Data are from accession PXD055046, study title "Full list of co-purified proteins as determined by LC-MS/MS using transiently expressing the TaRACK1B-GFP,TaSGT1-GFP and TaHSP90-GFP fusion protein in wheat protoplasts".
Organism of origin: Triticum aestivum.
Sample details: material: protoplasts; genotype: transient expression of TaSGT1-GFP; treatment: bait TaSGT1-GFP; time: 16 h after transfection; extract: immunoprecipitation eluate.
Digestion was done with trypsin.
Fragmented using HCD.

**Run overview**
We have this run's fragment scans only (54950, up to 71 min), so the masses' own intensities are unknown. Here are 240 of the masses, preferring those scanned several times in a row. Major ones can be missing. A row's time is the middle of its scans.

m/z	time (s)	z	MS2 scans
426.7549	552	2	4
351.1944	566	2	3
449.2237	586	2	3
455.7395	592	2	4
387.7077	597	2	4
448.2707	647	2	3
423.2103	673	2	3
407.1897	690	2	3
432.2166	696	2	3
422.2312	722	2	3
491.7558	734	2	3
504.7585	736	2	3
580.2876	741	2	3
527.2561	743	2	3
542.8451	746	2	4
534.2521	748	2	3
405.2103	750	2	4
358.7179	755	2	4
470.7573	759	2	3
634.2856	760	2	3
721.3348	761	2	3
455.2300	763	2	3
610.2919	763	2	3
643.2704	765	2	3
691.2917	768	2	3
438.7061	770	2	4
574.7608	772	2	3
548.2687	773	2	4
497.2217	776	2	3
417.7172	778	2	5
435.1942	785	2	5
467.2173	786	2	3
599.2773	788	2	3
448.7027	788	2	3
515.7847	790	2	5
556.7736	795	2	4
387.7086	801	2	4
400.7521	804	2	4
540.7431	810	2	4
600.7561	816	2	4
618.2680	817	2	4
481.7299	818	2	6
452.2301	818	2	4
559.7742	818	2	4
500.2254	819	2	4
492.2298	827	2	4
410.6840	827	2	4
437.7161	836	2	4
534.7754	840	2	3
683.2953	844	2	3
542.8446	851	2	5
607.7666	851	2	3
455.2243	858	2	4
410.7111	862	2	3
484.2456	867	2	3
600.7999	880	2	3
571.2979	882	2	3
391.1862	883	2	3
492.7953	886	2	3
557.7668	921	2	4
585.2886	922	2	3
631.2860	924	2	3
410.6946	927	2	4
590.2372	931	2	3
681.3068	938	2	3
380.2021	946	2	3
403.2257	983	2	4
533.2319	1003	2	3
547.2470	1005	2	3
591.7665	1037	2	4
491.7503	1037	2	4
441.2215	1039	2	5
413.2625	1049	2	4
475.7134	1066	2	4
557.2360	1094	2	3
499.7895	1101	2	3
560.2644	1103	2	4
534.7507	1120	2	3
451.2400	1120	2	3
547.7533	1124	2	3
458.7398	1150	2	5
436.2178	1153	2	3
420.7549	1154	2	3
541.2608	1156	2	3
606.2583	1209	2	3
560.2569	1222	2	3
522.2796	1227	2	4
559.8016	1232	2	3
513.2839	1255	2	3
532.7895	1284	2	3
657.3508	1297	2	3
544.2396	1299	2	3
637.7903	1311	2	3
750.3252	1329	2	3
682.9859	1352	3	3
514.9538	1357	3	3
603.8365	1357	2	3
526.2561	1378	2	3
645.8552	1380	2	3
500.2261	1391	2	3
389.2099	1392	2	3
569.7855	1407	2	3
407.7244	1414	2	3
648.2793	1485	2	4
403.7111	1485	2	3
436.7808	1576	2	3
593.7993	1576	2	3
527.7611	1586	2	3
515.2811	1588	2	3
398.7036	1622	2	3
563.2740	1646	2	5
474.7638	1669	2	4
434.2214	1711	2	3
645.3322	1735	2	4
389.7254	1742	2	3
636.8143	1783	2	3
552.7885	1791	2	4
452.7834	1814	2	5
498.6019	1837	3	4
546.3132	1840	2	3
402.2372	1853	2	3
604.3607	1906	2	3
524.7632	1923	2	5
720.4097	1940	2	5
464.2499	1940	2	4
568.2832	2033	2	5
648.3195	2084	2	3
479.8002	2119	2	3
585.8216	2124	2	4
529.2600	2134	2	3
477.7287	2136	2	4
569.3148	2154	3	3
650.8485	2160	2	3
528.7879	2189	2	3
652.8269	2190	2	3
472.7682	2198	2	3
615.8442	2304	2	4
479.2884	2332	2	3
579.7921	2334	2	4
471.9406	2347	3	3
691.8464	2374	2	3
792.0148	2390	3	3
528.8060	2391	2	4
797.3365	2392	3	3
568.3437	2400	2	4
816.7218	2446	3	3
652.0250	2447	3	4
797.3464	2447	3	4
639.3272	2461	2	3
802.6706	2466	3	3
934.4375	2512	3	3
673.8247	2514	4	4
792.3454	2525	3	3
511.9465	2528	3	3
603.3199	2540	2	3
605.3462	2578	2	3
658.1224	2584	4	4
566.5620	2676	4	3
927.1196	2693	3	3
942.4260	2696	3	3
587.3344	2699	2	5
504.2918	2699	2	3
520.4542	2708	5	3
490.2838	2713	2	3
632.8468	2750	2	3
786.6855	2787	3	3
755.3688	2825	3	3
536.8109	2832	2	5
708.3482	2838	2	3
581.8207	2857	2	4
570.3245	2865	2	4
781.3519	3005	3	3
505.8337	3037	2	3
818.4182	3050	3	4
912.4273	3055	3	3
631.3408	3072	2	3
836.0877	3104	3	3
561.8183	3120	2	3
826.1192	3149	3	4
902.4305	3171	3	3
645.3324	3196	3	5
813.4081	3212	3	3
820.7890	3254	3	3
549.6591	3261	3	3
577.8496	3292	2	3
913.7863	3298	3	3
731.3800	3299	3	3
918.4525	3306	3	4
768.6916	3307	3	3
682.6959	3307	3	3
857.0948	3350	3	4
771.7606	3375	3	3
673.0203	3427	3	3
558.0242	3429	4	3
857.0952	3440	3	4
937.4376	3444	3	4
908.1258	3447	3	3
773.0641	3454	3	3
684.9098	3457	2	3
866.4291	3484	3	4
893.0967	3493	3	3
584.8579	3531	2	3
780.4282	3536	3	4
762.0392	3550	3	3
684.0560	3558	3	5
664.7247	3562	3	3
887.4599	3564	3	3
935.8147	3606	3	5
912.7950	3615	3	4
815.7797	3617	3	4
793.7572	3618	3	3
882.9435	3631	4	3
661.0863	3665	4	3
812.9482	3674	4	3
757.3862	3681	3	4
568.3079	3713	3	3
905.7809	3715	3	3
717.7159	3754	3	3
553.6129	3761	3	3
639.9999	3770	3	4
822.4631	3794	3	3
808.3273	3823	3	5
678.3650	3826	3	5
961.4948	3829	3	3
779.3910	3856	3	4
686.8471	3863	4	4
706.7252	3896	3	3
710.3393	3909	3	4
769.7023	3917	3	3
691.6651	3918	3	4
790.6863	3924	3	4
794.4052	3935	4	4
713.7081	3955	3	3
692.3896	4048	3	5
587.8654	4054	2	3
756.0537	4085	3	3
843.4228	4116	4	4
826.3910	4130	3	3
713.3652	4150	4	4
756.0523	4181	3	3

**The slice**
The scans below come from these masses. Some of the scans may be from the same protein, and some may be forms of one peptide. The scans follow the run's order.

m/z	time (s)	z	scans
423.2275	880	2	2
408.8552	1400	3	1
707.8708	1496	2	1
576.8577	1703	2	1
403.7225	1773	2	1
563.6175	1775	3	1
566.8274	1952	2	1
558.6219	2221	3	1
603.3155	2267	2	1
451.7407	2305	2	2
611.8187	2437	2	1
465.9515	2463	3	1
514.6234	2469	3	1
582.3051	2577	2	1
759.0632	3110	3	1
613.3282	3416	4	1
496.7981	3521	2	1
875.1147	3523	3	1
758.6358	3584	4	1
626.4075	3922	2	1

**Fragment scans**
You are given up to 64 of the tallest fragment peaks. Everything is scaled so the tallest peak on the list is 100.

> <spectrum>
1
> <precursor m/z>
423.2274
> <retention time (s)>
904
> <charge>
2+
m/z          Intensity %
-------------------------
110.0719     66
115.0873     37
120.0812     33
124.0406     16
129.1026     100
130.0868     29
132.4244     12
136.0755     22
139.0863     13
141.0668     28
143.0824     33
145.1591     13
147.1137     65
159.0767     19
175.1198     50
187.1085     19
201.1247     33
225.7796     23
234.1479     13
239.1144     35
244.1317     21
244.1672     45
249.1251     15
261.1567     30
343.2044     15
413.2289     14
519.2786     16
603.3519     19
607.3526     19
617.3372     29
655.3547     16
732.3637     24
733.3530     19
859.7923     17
Marked peaks: none made
Top candidate: unassigned

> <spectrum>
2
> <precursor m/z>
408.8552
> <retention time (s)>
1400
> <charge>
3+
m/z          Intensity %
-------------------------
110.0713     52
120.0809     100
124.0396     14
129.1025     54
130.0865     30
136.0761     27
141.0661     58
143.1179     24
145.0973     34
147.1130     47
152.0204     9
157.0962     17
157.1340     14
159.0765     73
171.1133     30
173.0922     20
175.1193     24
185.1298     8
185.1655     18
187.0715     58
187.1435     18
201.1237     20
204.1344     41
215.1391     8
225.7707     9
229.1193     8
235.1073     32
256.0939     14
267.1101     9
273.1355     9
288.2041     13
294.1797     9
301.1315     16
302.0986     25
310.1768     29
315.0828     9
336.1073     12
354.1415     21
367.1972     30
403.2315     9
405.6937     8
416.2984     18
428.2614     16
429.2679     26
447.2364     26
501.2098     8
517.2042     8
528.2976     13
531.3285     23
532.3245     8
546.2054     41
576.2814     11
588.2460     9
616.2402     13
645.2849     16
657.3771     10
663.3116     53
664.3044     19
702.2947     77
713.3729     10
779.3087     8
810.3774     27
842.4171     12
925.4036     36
Marked peaks: 147.11 (y1 +K), 310.18 (y2 +Y), 447.24 (y3 +H), 576.28 (y4 +E), 663.31 (y5 +S), 810.38 (y6 +F), 405.69 (y6 2+), 925.40 (y7 +D), 171.11 (b2 +LG), 129.10 (y1-H2O), 130.09 (y1-NH3), 143.12 (a2), 302.10 (GED internal), 354.14 (SEH internal), 501.21 (FSEH internal), 517.20 (SEHY internal), 110.07 (immonium H), 120.08 (immonium F), 136.08 (immonium Y)
Top candidate: LGEDFSEHYK (confident, 99%)

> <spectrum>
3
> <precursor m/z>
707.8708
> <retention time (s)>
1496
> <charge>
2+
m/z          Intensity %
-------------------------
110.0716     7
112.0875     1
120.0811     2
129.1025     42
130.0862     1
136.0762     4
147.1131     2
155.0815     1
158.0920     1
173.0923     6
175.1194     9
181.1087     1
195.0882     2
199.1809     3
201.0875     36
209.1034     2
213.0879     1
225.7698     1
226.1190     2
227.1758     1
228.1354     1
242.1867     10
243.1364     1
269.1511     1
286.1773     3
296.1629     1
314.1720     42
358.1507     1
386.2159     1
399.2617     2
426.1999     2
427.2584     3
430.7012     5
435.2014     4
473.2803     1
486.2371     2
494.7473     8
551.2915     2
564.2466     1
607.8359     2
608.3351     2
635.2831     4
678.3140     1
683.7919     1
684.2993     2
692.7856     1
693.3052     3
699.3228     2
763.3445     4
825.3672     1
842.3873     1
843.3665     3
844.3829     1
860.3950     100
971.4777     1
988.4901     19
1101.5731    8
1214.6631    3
Marked peaks: 175.12 (y1 +R), 435.20 (y3 +ME), 564.25 (y4 +E), 635.28 (y5 +A), 763.34 (y6 +Q), 860.40 (y7 +P), 430.70 (y7 2+), 988.49 (y8 +K), 494.75 (y8 2+), 1101.57 (y9 +L), 551.29 (y9 2+), 1214.66 (y10 +L), 607.84 (y10 2+), 201.09 (b2 +AE), 314.17 (b3 +L), 427.26 (b4 +L), 158.09 (y1-NH3), 842.39 (y7-H2O), 843.37 (y7-NH3), 486.24 (y8-NH3 2+), 296.16 (b3-H2O), 173.09 (a2), 286.18 (a3), 399.26 (a4), 199.18 (LL-CO internal), 226.12 (PQ internal), 227.18 (LL internal), 242.19 (LK internal), 243.14 (EL internal), 426.20 (PQAE internal), 112.09 (immonium R-NH3), 608.34 (y10 2+ iso1)
Top candidate: AELLKPQAEMER (confident, 99%)

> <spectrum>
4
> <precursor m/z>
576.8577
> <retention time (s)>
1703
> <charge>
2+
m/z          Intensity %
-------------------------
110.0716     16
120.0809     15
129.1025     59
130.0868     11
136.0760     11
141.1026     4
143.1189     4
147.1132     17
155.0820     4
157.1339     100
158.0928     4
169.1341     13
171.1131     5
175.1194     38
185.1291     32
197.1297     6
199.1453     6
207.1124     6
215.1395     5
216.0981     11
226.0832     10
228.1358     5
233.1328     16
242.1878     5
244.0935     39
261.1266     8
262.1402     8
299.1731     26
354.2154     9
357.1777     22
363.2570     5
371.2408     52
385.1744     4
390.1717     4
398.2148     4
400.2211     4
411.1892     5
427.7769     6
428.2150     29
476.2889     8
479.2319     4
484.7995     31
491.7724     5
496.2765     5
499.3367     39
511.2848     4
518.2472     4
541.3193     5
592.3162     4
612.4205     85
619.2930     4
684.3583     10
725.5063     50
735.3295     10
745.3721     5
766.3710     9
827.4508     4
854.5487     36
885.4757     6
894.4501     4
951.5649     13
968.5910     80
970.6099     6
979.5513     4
Marked peaks: 175.12 (y1 +R), 371.24 (y3 +PV), 499.34 (y4 +K), 612.42 (y5 +L), 725.51 (y6 +I), 363.26 (y6 2+), 854.55 (y7 +E), 427.78 (y7 2+), 968.59 (y8 +N), 484.80 (y8 2+), 185.13 (b2 +AI), 299.17 (b3 +N), 428.22 (b4 +E), 158.09 (y1-NH3), 354.22 (y3-NH3), 951.56 (y8-NH3), 476.29 (y8-NH3 2+), 411.19 (b4-NH3), 157.13 (a2), 400.22 (a4), 169.13 (PV-CO internal), 197.13 (PV internal), 216.10 (NE-CO internal), 226.08 (NE-H2O internal), 228.14 (IN internal), 242.19 (LK internal), 244.09 (NE internal), 357.18 (INE internal)
Top candidate: AINEILKPVR (confident, 99%)

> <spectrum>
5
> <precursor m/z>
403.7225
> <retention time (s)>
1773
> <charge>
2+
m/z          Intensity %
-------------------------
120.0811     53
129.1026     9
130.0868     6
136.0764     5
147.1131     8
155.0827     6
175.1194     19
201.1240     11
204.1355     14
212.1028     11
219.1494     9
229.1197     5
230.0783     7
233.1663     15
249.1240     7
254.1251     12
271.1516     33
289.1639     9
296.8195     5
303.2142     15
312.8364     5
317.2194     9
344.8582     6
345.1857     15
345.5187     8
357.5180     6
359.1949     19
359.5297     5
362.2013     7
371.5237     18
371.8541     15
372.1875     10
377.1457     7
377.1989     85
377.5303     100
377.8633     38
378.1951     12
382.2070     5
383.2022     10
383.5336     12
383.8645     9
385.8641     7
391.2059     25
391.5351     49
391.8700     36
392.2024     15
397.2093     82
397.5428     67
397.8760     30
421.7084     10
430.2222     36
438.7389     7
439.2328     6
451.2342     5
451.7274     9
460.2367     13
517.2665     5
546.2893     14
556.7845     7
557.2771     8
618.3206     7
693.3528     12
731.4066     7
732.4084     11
Marked peaks: none made
Top candidate: none found

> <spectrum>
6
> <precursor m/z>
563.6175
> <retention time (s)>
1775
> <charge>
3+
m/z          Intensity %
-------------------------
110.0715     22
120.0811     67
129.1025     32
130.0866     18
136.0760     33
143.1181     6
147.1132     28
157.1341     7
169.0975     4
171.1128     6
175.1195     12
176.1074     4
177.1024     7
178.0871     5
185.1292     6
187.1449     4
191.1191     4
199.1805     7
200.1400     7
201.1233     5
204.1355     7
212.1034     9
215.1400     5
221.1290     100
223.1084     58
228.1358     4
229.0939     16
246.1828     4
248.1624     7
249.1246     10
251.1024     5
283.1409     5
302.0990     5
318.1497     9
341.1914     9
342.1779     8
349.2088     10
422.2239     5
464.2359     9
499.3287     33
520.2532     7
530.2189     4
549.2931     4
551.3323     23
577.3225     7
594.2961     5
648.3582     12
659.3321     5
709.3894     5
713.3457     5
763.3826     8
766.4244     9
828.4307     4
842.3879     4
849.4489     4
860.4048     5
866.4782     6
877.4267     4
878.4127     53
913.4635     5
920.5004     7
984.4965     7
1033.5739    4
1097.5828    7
Marked peaks: 147.11 (y1 +K), 204.14 (y2 +G), 341.19 (y3 +H), 551.33 (y5 +PL), 766.42 (y7 +SQ), 913.46 (y8 +M(+15.99)), 984.50 (y9 +A), 1097.58 (y10 +L), 549.29 (y10 2+), 251.10 (b2 +SY), 129.10 (y1-H2O), 130.09 (y1-NH3), 920.50 (y9-CH4SO), 223.11 (a2), 342.18 (NNI internal), 110.07 (immonium H), 136.08 (immonium Y)
Top candidate: SYNNILAM(+15.99)SQPLHGK (confident, 98%)

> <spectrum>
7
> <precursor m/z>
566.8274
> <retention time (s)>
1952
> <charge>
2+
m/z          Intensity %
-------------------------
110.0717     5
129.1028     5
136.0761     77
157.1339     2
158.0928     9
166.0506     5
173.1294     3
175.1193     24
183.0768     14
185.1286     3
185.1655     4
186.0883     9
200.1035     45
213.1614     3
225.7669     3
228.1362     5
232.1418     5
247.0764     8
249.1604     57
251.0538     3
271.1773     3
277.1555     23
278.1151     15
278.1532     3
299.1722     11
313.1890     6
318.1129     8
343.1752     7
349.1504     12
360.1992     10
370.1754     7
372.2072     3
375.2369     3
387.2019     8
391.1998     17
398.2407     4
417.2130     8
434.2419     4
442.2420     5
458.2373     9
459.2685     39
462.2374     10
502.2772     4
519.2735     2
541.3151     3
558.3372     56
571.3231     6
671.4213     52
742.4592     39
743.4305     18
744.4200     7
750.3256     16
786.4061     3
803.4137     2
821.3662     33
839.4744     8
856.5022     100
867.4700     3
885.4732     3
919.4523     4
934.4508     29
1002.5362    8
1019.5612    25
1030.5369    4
Marked peaks: none made
Top candidate: unassigned

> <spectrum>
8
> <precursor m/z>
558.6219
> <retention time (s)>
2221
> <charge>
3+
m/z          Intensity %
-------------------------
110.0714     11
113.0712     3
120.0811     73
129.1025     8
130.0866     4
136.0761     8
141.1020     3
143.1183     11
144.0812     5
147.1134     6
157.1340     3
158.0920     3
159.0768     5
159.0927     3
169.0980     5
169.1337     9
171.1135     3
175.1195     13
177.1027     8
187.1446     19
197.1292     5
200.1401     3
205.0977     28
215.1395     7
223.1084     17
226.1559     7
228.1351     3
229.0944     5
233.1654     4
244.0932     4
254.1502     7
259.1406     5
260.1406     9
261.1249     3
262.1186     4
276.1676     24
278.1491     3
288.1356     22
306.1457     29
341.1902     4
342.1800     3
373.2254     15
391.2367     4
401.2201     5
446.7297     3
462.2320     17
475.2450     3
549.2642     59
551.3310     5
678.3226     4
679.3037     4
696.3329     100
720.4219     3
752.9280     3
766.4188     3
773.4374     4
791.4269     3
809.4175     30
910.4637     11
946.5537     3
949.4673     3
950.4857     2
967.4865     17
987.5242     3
Marked peaks: 147.11 (y1 +K), 341.19 (y3 +HG), 551.33 (y5 +PL), 276.17 (y5 2+), 766.42 (y7 +SQ), 129.10 (y1-H2O), 130.09 (y1-NH3), 950.49 (y9-H2O), 223.11 (a2), 110.07 (immonium H), 136.08 (immonium Y)
Top candidate: SYNNILAMSQPLHGK with an M+1 precursor (unlikely, 30%)

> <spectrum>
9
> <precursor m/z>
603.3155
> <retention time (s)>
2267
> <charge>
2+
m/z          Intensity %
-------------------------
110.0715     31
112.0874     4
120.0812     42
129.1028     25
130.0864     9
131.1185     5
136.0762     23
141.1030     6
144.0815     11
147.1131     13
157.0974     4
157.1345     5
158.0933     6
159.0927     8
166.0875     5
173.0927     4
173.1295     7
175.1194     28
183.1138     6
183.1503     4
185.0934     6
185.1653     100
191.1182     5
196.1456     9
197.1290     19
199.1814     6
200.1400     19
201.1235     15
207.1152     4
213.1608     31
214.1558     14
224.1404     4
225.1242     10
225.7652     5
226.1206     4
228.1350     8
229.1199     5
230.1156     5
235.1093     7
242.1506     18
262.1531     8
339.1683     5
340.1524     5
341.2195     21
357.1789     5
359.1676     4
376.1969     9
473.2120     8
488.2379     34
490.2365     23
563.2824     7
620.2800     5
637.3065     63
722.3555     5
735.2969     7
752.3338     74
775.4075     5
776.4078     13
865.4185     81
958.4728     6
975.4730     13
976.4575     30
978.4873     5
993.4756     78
Marked peaks: 175.12 (y1 +R), 262.15 (y2 +S), 376.20 (y3 +N), 490.24 (y4 +N), 637.31 (y5 +F), 752.33 (y6 +D), 865.42 (y7 +L), 993.48 (y8 +Q), 213.16 (b2 +VI), 341.22 (b3 +Q), 158.09 (y1-NH3), 359.17 (y3-NH3), 473.21 (y4-NH3), 620.28 (y5-NH3), 975.47 (y8-H2O), 976.46 (y8-NH3), 488.24 (y8-H2O 2+), 185.17 (a2), 201.12 (LD-CO internal), 214.16 (IQ-CO internal), 229.12 (LD internal), 242.15 (IQ internal), 357.18 (QLD internal), 112.09 (immonium R-NH3), 120.08 (immonium F)
Top candidate: VIQLDFNNSR (confident, 99%)

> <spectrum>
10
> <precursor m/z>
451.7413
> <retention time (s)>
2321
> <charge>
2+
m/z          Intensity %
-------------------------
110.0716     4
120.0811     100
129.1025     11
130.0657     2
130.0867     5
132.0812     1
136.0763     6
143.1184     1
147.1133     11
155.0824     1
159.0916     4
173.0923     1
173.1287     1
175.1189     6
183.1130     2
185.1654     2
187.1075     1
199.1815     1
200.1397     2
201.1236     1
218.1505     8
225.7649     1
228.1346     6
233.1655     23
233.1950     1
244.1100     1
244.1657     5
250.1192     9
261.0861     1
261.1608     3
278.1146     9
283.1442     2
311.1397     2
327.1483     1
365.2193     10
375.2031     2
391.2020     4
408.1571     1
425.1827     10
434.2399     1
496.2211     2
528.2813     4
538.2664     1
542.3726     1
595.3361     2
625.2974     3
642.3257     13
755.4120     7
Marked peaks: 147.11 (y1 +K), 218.15 (y2 +A), 365.22 (y3 +F), 528.28 (y4 +Y), 642.33 (y5 +N), 755.41 (y6 +L), 261.16 (b2 +FL), 375.20 (b3 +N), 538.27 (b4 +Y), 129.10 (y1-H2O), 130.09 (y1-NH3), 200.14 (y2-H2O), 201.12 (y2-NH3), 625.30 (y5-NH3), 233.17 (a2), 228.13 (LN internal), 250.12 (NY-CO internal), 278.11 (NY internal), 283.14 (YF-CO internal), 311.14 (YF internal), 425.18 (NYF internal), 496.22 (NYFA internal), 120.08 (immonium F), 136.08 (immonium Y)
Top candidate: FLNYFAK (confident, 99%)

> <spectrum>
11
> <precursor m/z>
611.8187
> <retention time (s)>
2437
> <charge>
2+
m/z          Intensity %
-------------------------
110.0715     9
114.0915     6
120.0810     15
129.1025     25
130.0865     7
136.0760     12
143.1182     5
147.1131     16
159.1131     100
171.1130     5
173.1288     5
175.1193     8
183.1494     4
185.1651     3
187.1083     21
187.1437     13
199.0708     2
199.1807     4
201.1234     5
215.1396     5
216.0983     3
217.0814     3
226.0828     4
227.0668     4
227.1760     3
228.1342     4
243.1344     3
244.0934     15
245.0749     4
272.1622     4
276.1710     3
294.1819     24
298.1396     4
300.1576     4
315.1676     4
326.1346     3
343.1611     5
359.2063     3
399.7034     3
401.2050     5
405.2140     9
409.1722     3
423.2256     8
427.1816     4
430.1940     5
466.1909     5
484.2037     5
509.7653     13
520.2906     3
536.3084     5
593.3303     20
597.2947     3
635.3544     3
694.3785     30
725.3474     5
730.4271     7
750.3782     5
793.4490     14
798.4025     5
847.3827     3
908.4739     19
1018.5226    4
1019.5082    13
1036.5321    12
Marked peaks: 147.11 (y1 +K), 294.18 (y2 +F), 423.23 (y3 +E), 536.31 (y4 +L), 593.33 (y5 +G), 694.38 (y6 +T), 793.45 (y7 +V), 908.47 (y8 +D), 1036.53 (y9 +Q), 187.11 (b2 +SV), 315.17 (b3 +Q), 430.19 (b4 +D), 129.10 (y1-H2O), 130.09 (y1-NH3), 276.17 (y2-H2O), 405.21 (y3-H2O), 1018.52 (y9-H2O), 1019.51 (y9-NH3), 509.77 (y9-H2O 2+), 298.14 (b3-NH3), 159.11 (a2), 143.12 (GL-CO internal), 171.11 (GL internal), 173.13 (VT-CO internal), 201.12 (VT internal), 215.14 (LE-CO internal), 216.10 (QD-CO internal), 228.13 (VQ internal), 243.13 (LE internal), 244.09 (QD internal), 272.16 (TGL internal), 300.16 (GLE internal), 343.16 (VQD internal), 401.21 (TGLE internal), 120.08 (immonium F)
Top candidate: SVQDVTGLEFK (confident, 99%)

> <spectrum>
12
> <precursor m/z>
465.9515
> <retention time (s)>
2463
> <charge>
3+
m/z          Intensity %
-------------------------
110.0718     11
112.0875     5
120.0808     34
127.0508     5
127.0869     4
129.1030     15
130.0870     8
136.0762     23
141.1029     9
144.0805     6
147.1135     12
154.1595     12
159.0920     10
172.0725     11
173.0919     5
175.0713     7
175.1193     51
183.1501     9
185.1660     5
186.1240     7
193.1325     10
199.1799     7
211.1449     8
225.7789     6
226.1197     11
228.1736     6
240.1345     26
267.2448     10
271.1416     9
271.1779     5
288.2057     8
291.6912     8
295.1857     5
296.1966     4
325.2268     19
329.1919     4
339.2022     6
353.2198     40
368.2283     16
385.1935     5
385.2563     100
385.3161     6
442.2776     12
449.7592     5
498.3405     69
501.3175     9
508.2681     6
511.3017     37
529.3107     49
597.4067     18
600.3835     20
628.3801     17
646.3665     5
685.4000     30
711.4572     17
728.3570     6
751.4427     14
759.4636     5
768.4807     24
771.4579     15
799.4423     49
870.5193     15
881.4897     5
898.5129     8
Marked peaks: 175.12 (y1 +R), 288.21 (y2 +L), 385.26 (y3 +P), 193.13 (y3 2+), 498.34 (y4 +L), 597.41 (y5 +V), 711.46 (y6 +N), 768.48 (y7 +G), 329.19 (b3 +RAT), 442.28 (b4 +L), 529.31 (b5 +S), 628.38 (b6 +V), 685.40 (b7 +G), 799.44 (b8 +N), 898.51 (b9 +V), 449.76 (b9 2+), 271.18 (y2-NH3), 368.23 (y3-NH3), 751.44 (y7-NH3), 511.30 (b5-H2O), 881.49 (b9-NH3), 501.32 (a5), 600.38 (a6), 870.52 (a9), 172.07 (GN internal), 173.09 (AT internal), 183.15 (LP-CO internal), 211.14 (LP internal), 271.14 (VGN internal), 112.09 (immonium R-NH3)
Top candidate: RATLSVGNVLPLR (confident, 99%)

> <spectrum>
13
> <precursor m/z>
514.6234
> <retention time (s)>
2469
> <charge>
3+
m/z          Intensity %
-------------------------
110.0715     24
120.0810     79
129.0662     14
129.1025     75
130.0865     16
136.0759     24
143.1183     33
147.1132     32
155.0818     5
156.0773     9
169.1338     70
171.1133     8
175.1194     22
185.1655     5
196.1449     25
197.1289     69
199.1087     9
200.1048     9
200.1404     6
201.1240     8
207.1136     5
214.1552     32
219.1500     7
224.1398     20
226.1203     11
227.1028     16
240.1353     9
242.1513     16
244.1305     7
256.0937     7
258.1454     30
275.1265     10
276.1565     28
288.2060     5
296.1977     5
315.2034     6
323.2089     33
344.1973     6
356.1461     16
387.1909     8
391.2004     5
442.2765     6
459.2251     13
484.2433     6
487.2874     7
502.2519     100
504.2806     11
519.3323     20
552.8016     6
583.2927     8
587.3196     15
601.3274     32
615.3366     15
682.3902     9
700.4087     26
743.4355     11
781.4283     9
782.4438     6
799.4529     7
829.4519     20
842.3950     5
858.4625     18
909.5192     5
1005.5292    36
Marked peaks: 147.11 (y1 +K), 276.16 (y2 +E), 502.25 (y4 +PE), 615.34 (y5 +I), 743.44 (y6 +K), 858.46 (y7 +D), 1005.53 (y8 +F), 552.80 (y9 2+ +V), 601.33 (y10 2+ +P), 242.15 (b2 +QI), 129.10 (y1-H2O), 130.09 (y1-NH3), 258.15 (y2-H2O), 387.19 (y3-H2O), 484.24 (y4-H2O), 224.14 (b2-H2O), 323.21 (b3-H2O), 519.33 (b5-H2O), 781.43 (b7-H2O), 909.52 (b8-H2O), 214.16 (a2), 169.13 (VP-CO internal), 197.13 (VP internal), 199.11 (PE-CO internal), 227.10 (PE internal), 244.13 (DK internal), 296.20 (VPV internal), 344.20 (PVF internal), 356.15 (PEE internal), 391.20 (FDK internal), 459.23 (PVFD internal), 504.28 (FDKI internal), 587.32 (PVFDK internal), 700.41 (PVFDKI internal), 120.08 (immonium F)
Top candidate: QIVPVFDKIPEEK (confident, 99%)

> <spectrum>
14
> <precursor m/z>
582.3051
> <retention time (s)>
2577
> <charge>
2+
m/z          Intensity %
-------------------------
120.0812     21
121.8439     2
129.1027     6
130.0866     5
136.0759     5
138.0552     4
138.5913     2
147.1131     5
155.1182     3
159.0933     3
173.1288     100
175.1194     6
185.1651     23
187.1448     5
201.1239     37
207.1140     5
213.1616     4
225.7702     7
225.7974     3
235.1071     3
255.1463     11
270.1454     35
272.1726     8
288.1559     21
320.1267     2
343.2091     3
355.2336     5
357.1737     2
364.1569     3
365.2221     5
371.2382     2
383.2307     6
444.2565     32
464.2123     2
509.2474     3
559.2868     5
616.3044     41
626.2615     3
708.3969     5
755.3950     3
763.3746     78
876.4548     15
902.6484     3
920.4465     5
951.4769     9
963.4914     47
Marked peaks: 175.12 (y1 +R), 272.17 (y2 +P), 343.21 (y3 +A), 444.26 (y4 +T), 559.29 (y5 +D), 616.30 (y6 +G), 763.37 (y7 +F), 876.45 (y8 +I), 963.49 (y9 +S), 201.12 (b2 +SL), 288.16 (b3 +S), 255.15 (y2-NH3), 270.15 (b3-H2O), 383.23 (b4-H2O), 173.13 (a2), 320.13 (FGD internal), 120.08 (immonium F)
Top candidate: SLSIFGDTAPR (confident, 99%)

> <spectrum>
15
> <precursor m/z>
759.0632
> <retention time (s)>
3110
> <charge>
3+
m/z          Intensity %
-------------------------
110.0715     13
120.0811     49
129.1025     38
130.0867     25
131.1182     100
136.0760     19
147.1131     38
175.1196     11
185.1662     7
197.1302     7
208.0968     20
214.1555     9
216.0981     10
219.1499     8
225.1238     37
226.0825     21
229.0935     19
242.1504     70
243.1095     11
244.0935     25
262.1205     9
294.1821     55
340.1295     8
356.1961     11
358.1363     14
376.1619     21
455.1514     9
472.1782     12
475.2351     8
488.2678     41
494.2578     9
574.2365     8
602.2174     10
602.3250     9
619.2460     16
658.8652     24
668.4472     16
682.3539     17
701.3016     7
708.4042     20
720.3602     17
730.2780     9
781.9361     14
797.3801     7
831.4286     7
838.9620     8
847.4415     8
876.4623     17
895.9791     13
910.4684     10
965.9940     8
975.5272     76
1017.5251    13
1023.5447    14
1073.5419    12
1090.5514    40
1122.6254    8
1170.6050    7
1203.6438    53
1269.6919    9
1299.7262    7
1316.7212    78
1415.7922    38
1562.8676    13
Marked peaks: 147.11 (y1 +K), 294.18 (y2 +F), 494.26 (y4 +AE), 720.36 (y6 +PE), 876.46 (y7 +R), 975.53 (y8 +V), 488.27 (y8 2+), 1090.55 (y9 +D), 1203.64 (y10 +L), 602.33 (y10 2+), 1316.72 (y11 +I), 658.87 (y11 2+), 1415.79 (y12 +V), 708.40 (y12 2+), 1562.87 (y13 +F), 781.94 (y13 2+), 838.96 (y14 2+ +N), 895.98 (y15 2+ +N), 1017.53 (y17 2+ +NE), 242.15 (b2 +LQ), 356.20 (b3 +N), 129.10 (y1-H2O), 130.09 (y1-NH3), 1073.54 (y9-NH3), 225.12 (b2-NH3), 214.16 (a2), 216.10 (NE-CO internal), 226.08 (NE-H2O internal), 229.09 (NN internal), 243.11 (QN internal), 244.09 (NE internal), 262.12 (NF internal), 340.13 (NEN-H2O internal), 358.14 (NEN internal), 376.16 (NNF internal), 472.18 (NENN internal), 475.24 (NNFV internal), 120.08 (immonium F)
Top candidate: LQNENNFVILDVRPEAEFK (confident, 99%)

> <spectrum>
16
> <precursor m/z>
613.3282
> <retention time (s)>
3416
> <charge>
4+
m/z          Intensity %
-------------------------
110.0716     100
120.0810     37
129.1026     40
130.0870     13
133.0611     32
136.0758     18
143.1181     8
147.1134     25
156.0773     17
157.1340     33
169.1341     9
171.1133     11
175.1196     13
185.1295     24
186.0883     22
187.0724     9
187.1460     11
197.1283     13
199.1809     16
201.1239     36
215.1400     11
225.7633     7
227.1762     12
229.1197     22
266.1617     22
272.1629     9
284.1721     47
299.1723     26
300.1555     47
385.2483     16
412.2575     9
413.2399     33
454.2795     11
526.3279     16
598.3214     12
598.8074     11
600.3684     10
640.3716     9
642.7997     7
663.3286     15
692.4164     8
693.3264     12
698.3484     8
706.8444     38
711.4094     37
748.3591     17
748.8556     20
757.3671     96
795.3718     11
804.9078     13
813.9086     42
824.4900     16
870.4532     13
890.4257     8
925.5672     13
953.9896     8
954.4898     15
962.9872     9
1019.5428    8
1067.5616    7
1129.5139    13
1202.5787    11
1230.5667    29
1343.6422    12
Marked peaks: 147.11 (y1 +K), 284.17 (y2 +H), 454.28 (y4 +AV), 1067.56 (y9), 598.81 (y10 2+ +E), 663.33 (y11 2+ +E), 706.84 (y12 2+ +S), 757.37 (y13 2+ +T), 813.91 (y14 2+ +L), 870.45 (y15 2+ +L), 962.99 (y17 2+ +GQ), 1019.54 (y18 2+ +L), 185.13 (b2 +IA), 300.16 (b3 +D), 413.24 (b4 +I), 526.33 (b5 +L), 711.41 (b7 +GQ), 824.49 (b8 +L), 129.10 (y1-H2O), 130.09 (y1-NH3), 266.16 (y2-H2O), 748.36 (y13-H2O 2+), 748.86 (y13-NH3 2+), 804.91 (y14-H2O 2+), 953.99 (y17-H2O 2+), 954.49 (y17-NH3 2+), 157.13 (a2), 272.16 (a3), 385.25 (a4), 143.12 (LG-CO internal), 171.11 (LG internal), 186.09 (GQ internal), 187.07 (AD internal), 187.15 (LT-CO internal), 197.13 (LT-H2O internal), 199.18 (IL-CO internal), 201.12 (DI-CO internal), 215.14 (LT internal), 227.18 (IL internal), 229.12 (DI internal), 299.17 (LGQ internal), 412.26 (ILGQ internal), 110.07 (immonium H)
Top candidate: IADILGQLLTSEENVERDAVHK (confident, 99%)

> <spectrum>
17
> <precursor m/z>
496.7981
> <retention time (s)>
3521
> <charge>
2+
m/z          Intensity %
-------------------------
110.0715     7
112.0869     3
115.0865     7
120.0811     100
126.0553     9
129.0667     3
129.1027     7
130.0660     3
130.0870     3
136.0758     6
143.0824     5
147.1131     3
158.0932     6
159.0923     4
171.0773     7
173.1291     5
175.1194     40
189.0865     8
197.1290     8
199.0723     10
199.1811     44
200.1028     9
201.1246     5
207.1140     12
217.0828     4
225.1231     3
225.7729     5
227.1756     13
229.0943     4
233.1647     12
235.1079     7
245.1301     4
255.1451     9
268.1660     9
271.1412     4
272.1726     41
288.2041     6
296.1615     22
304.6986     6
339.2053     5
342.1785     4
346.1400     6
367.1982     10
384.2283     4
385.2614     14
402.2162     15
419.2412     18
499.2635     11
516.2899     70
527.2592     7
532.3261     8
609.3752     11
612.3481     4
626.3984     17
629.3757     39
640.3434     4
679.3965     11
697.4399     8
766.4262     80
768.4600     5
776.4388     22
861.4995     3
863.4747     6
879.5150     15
Marked peaks: 175.12 (y1 +R), 272.17 (y2 +P), 385.26 (y3 +I), 626.40 (y5 +QL), 697.44 (y6 +A), 225.12 (b2 +(-17.03)-QL), 296.16 (b3 +A), 367.20 (b4 +A), 158.09 (y1-NH3), 255.15 (y2-NH3), 609.38 (y5-NH3), 207.11 (b2-H2O), 197.13 (a2), 268.17 (a3), 339.21 (a4), 271.14 (AAQ internal), 384.23 (LAAQ internal), 112.09 (immonium R-NH3)
Top candidate: (-17.03)-QLAAQLIPR (confident, 99%)

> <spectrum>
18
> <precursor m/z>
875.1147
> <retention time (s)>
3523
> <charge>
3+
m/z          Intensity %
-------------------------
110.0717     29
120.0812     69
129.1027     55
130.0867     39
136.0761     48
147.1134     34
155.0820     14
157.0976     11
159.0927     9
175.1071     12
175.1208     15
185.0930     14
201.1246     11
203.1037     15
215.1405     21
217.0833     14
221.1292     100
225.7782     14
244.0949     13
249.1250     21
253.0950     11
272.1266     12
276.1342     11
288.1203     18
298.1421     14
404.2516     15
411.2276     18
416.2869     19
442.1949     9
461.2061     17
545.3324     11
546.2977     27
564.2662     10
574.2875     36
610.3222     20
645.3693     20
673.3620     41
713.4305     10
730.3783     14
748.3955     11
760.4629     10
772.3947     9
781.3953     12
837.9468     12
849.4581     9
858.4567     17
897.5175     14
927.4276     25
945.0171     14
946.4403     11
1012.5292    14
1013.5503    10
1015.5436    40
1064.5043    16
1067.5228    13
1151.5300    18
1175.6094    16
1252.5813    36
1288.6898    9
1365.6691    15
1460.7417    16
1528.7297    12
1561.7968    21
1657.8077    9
Marked peaks: 147.11 (y1 +K), 404.25 (y4 +SAV), 760.46 (y8), 897.52 (y9 +H), 1012.53 (y10 +D), 1175.61 (y11 +Y), 1288.69 (y12 +L), 1460.74 (y14 +GD), 1561.80 (y15 +T), 781.40 (y15 2+), 837.95 (y16 2+ +L), 945.02 (y18 2+ +TL), 249.13 (b2 +TF), 129.10 (y1-H2O), 130.09 (y1-NH3), 772.39 (y15-H2O 2+), 221.13 (a2), 110.07 (immonium H), 120.08 (immonium F), 136.08 (immonium Y)
Top candidate: TFQDSGVTLLTGDLYDHGSLVSAVK (confident, 99%)

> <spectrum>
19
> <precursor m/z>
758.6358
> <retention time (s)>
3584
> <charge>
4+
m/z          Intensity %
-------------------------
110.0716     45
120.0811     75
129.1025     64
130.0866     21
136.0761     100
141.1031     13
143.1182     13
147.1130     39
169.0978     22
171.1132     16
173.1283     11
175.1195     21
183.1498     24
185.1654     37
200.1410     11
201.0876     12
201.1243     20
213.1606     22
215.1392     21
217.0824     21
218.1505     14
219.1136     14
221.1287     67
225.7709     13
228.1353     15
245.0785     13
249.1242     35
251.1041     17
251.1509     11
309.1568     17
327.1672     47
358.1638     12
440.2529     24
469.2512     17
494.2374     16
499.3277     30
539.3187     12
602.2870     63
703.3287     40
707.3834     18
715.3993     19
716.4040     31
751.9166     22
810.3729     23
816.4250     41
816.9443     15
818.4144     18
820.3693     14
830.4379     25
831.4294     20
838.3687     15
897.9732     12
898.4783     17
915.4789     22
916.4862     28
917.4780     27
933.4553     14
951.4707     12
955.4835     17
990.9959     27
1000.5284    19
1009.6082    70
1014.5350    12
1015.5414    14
Marked peaks: 147.11 (y1 +K), 218.15 (y2 +A), 499.33 (y5 +PAL), 1009.61 (y10), 716.40 (y14 2+), 751.92 (y15 2+ +A), 897.97 (y17 2+ +YE), 955.48 (y18 2+ +D), 991.00 (y19 2+ +A), 249.12 (b2 +TF), 838.37 (b7), 129.10 (y1-H2O), 130.09 (y1-NH3), 200.14 (y2-H2O), 201.12 (y2-NH3), 221.13 (a2), 810.37 (a7), 141.10 (PA-CO internal), 143.12 (VA-CO internal), 169.10 (PA internal), 171.11 (VA internal), 185.17 (LV-CO internal), 201.09 (EA internal), 213.16 (LV internal), 215.14 (LT internal), 217.08 (DE-CO internal), 245.08 (DE internal), 251.15 (LH internal), 358.16 (DEL internal), 440.25 (DVKP internal), 110.07 (immonium H), 120.08 (immonium F), 136.08 (immonium Y), 898.48 (y17 2+ iso1)
Top candidate: TFLTMDELVADYEAGDLHPADVKPALAK with an M+1 precursor (probable, 90%)

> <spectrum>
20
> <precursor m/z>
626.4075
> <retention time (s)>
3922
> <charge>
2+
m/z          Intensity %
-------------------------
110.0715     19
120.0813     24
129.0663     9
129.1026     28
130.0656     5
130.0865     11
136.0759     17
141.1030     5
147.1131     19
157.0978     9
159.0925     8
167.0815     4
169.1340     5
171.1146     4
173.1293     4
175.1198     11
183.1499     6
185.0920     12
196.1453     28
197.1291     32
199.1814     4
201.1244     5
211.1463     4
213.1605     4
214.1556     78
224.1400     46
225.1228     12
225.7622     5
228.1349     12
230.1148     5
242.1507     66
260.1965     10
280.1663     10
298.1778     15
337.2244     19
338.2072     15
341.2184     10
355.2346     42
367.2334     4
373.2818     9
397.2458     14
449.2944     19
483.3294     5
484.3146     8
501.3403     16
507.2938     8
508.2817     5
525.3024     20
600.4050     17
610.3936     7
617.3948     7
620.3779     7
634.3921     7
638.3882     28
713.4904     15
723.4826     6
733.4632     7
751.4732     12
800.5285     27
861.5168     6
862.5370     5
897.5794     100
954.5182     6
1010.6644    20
Marked peaks: 147.11 (y1 +K), 260.20 (y2 +L), 373.28 (y3 +L), 501.34 (y4 +Q), 600.41 (y5 +V), 713.49 (y6 +I), 800.53 (y7 +S), 897.58 (y8 +P), 449.29 (y8 2+), 1010.66 (y9 +L), 242.15 (b2 +QL), 355.23 (b3 +L), 751.47 (b7), 129.10 (y1-H2O), 130.09 (y1-NH3), 483.33 (y4-H2O), 484.31 (y4-NH3), 224.14 (b2-H2O), 225.12 (b2-NH3), 337.22 (b3-H2O), 338.21 (b3-NH3), 634.39 (b6-H2O), 733.46 (b7-H2O), 861.52 (b8-H2O), 214.16 (a2), 723.48 (a7), 157.10 (PS-CO internal), 167.08 (PS-H2O internal), 173.13 (SI-CO internal), 183.15 (LP-CO internal), 185.09 (PS internal), 201.12 (SI internal), 211.15 (LP internal), 213.16 (IV internal), 228.13 (VQ internal), 280.17 (LPS-H2O internal), 298.18 (LPS internal), 341.22 (IVQ internal), 397.25 (PSIV internal), 525.30 (PSIVQ internal), 638.39 (PSIVQL internal)
Top candidate: QLLPSIVQLLK (likely, 75%); alternatively QLLPSLVQLLK (unlikely, 20%)
Leucine and isoleucine cannot be told apart here.

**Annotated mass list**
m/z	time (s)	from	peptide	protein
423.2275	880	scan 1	unlabelled	-
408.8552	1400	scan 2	LGEDFSEHYK	Apoptosis inhibitor 5 (A0A3B6QGX7)
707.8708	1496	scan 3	AELLKPQAEMER	Apoptosis inhibitor 5 (A0A3B6QGX7)
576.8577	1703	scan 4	AINEILKPVR	tyrosine--tRNA ligase (A0A9R1MLI2)
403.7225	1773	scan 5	unlabelled	-
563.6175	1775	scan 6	SYNNILAM(+15.99)SQPLHGK	Apoptosis inhibitor 5 (A0A3B6QGX7)
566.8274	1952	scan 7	unlabelled	-
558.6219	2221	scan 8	SYNNILAMSQPLHGK with an M+1 precursor (only a guess)	Apoptosis inhibitor 5 (A0A3B6QGX7), if the peptide is right
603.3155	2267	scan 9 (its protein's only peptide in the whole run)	VIQLDFNNSR	S1 motif domain-containing protein (A0A3B6Q9W4) (rests on one peptide)
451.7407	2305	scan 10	FLNYFAK	Apoptosis inhibitor 5 (A0A3B6QGX7)
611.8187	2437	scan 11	SVQDVTGLEFK	Apoptosis inhibitor 5 (A0A3B6QGX7)
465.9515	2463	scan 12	RATLSVGNVLPLR	Ribosomal protein L2 C-terminal domain-containing protein (A0A9R1GT35)
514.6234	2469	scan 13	QIVPVFDKIPEEK	Apoptosis inhibitor 5 (A0A3B6QGX7)
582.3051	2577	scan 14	SLSIFGDTAPR	Apoptosis inhibitor 5 (A0A3B6QGX7)
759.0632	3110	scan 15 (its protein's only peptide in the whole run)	LQNENNFVILDVRPEAEFK	Rhodanese domain-containing protein (A0A9R1H827) (rests on one peptide)
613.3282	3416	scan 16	IADILGQLLTSEENVERDAVHK	Apoptosis inhibitor 5 (A0A3B6QGX7)
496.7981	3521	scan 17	(-17.03)-QLAAQLIPR	Apoptosis inhibitor 5 (A0A3B6QGX7)
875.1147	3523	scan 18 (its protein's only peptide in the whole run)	TFQDSGVTLLTGDLYDHGSLVSAVK	NmrA-like domain-containing protein (A0A9R1IWX8) (rests on one peptide)
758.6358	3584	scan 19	TFLTMDELVADYEAGDLHPADVKPALAK with an M+1 precursor	tyrosine--tRNA ligase (A0A9R1MLI2)
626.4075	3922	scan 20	QLLPSIVQLLK (I or L uncertain)	a variant or close relative of Apoptosis inhibitor 5 (A0A3B6QGX7)

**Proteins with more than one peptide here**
- Scans 2, 3, 6, 10, 11, 13, 14, 16, 17 and 20: 10 peptides of Apoptosis inhibitor 5 (LOC123144510, A0A3B6QGX7) or of its close relatives. Scan 8 may belong here too.
- Scans 4 and 19: 2 peptides of tyrosine--tRNA ligase (CFC21_109445, A0A9R1MLI2). These scans cover residues 342-379 of its 402 residues.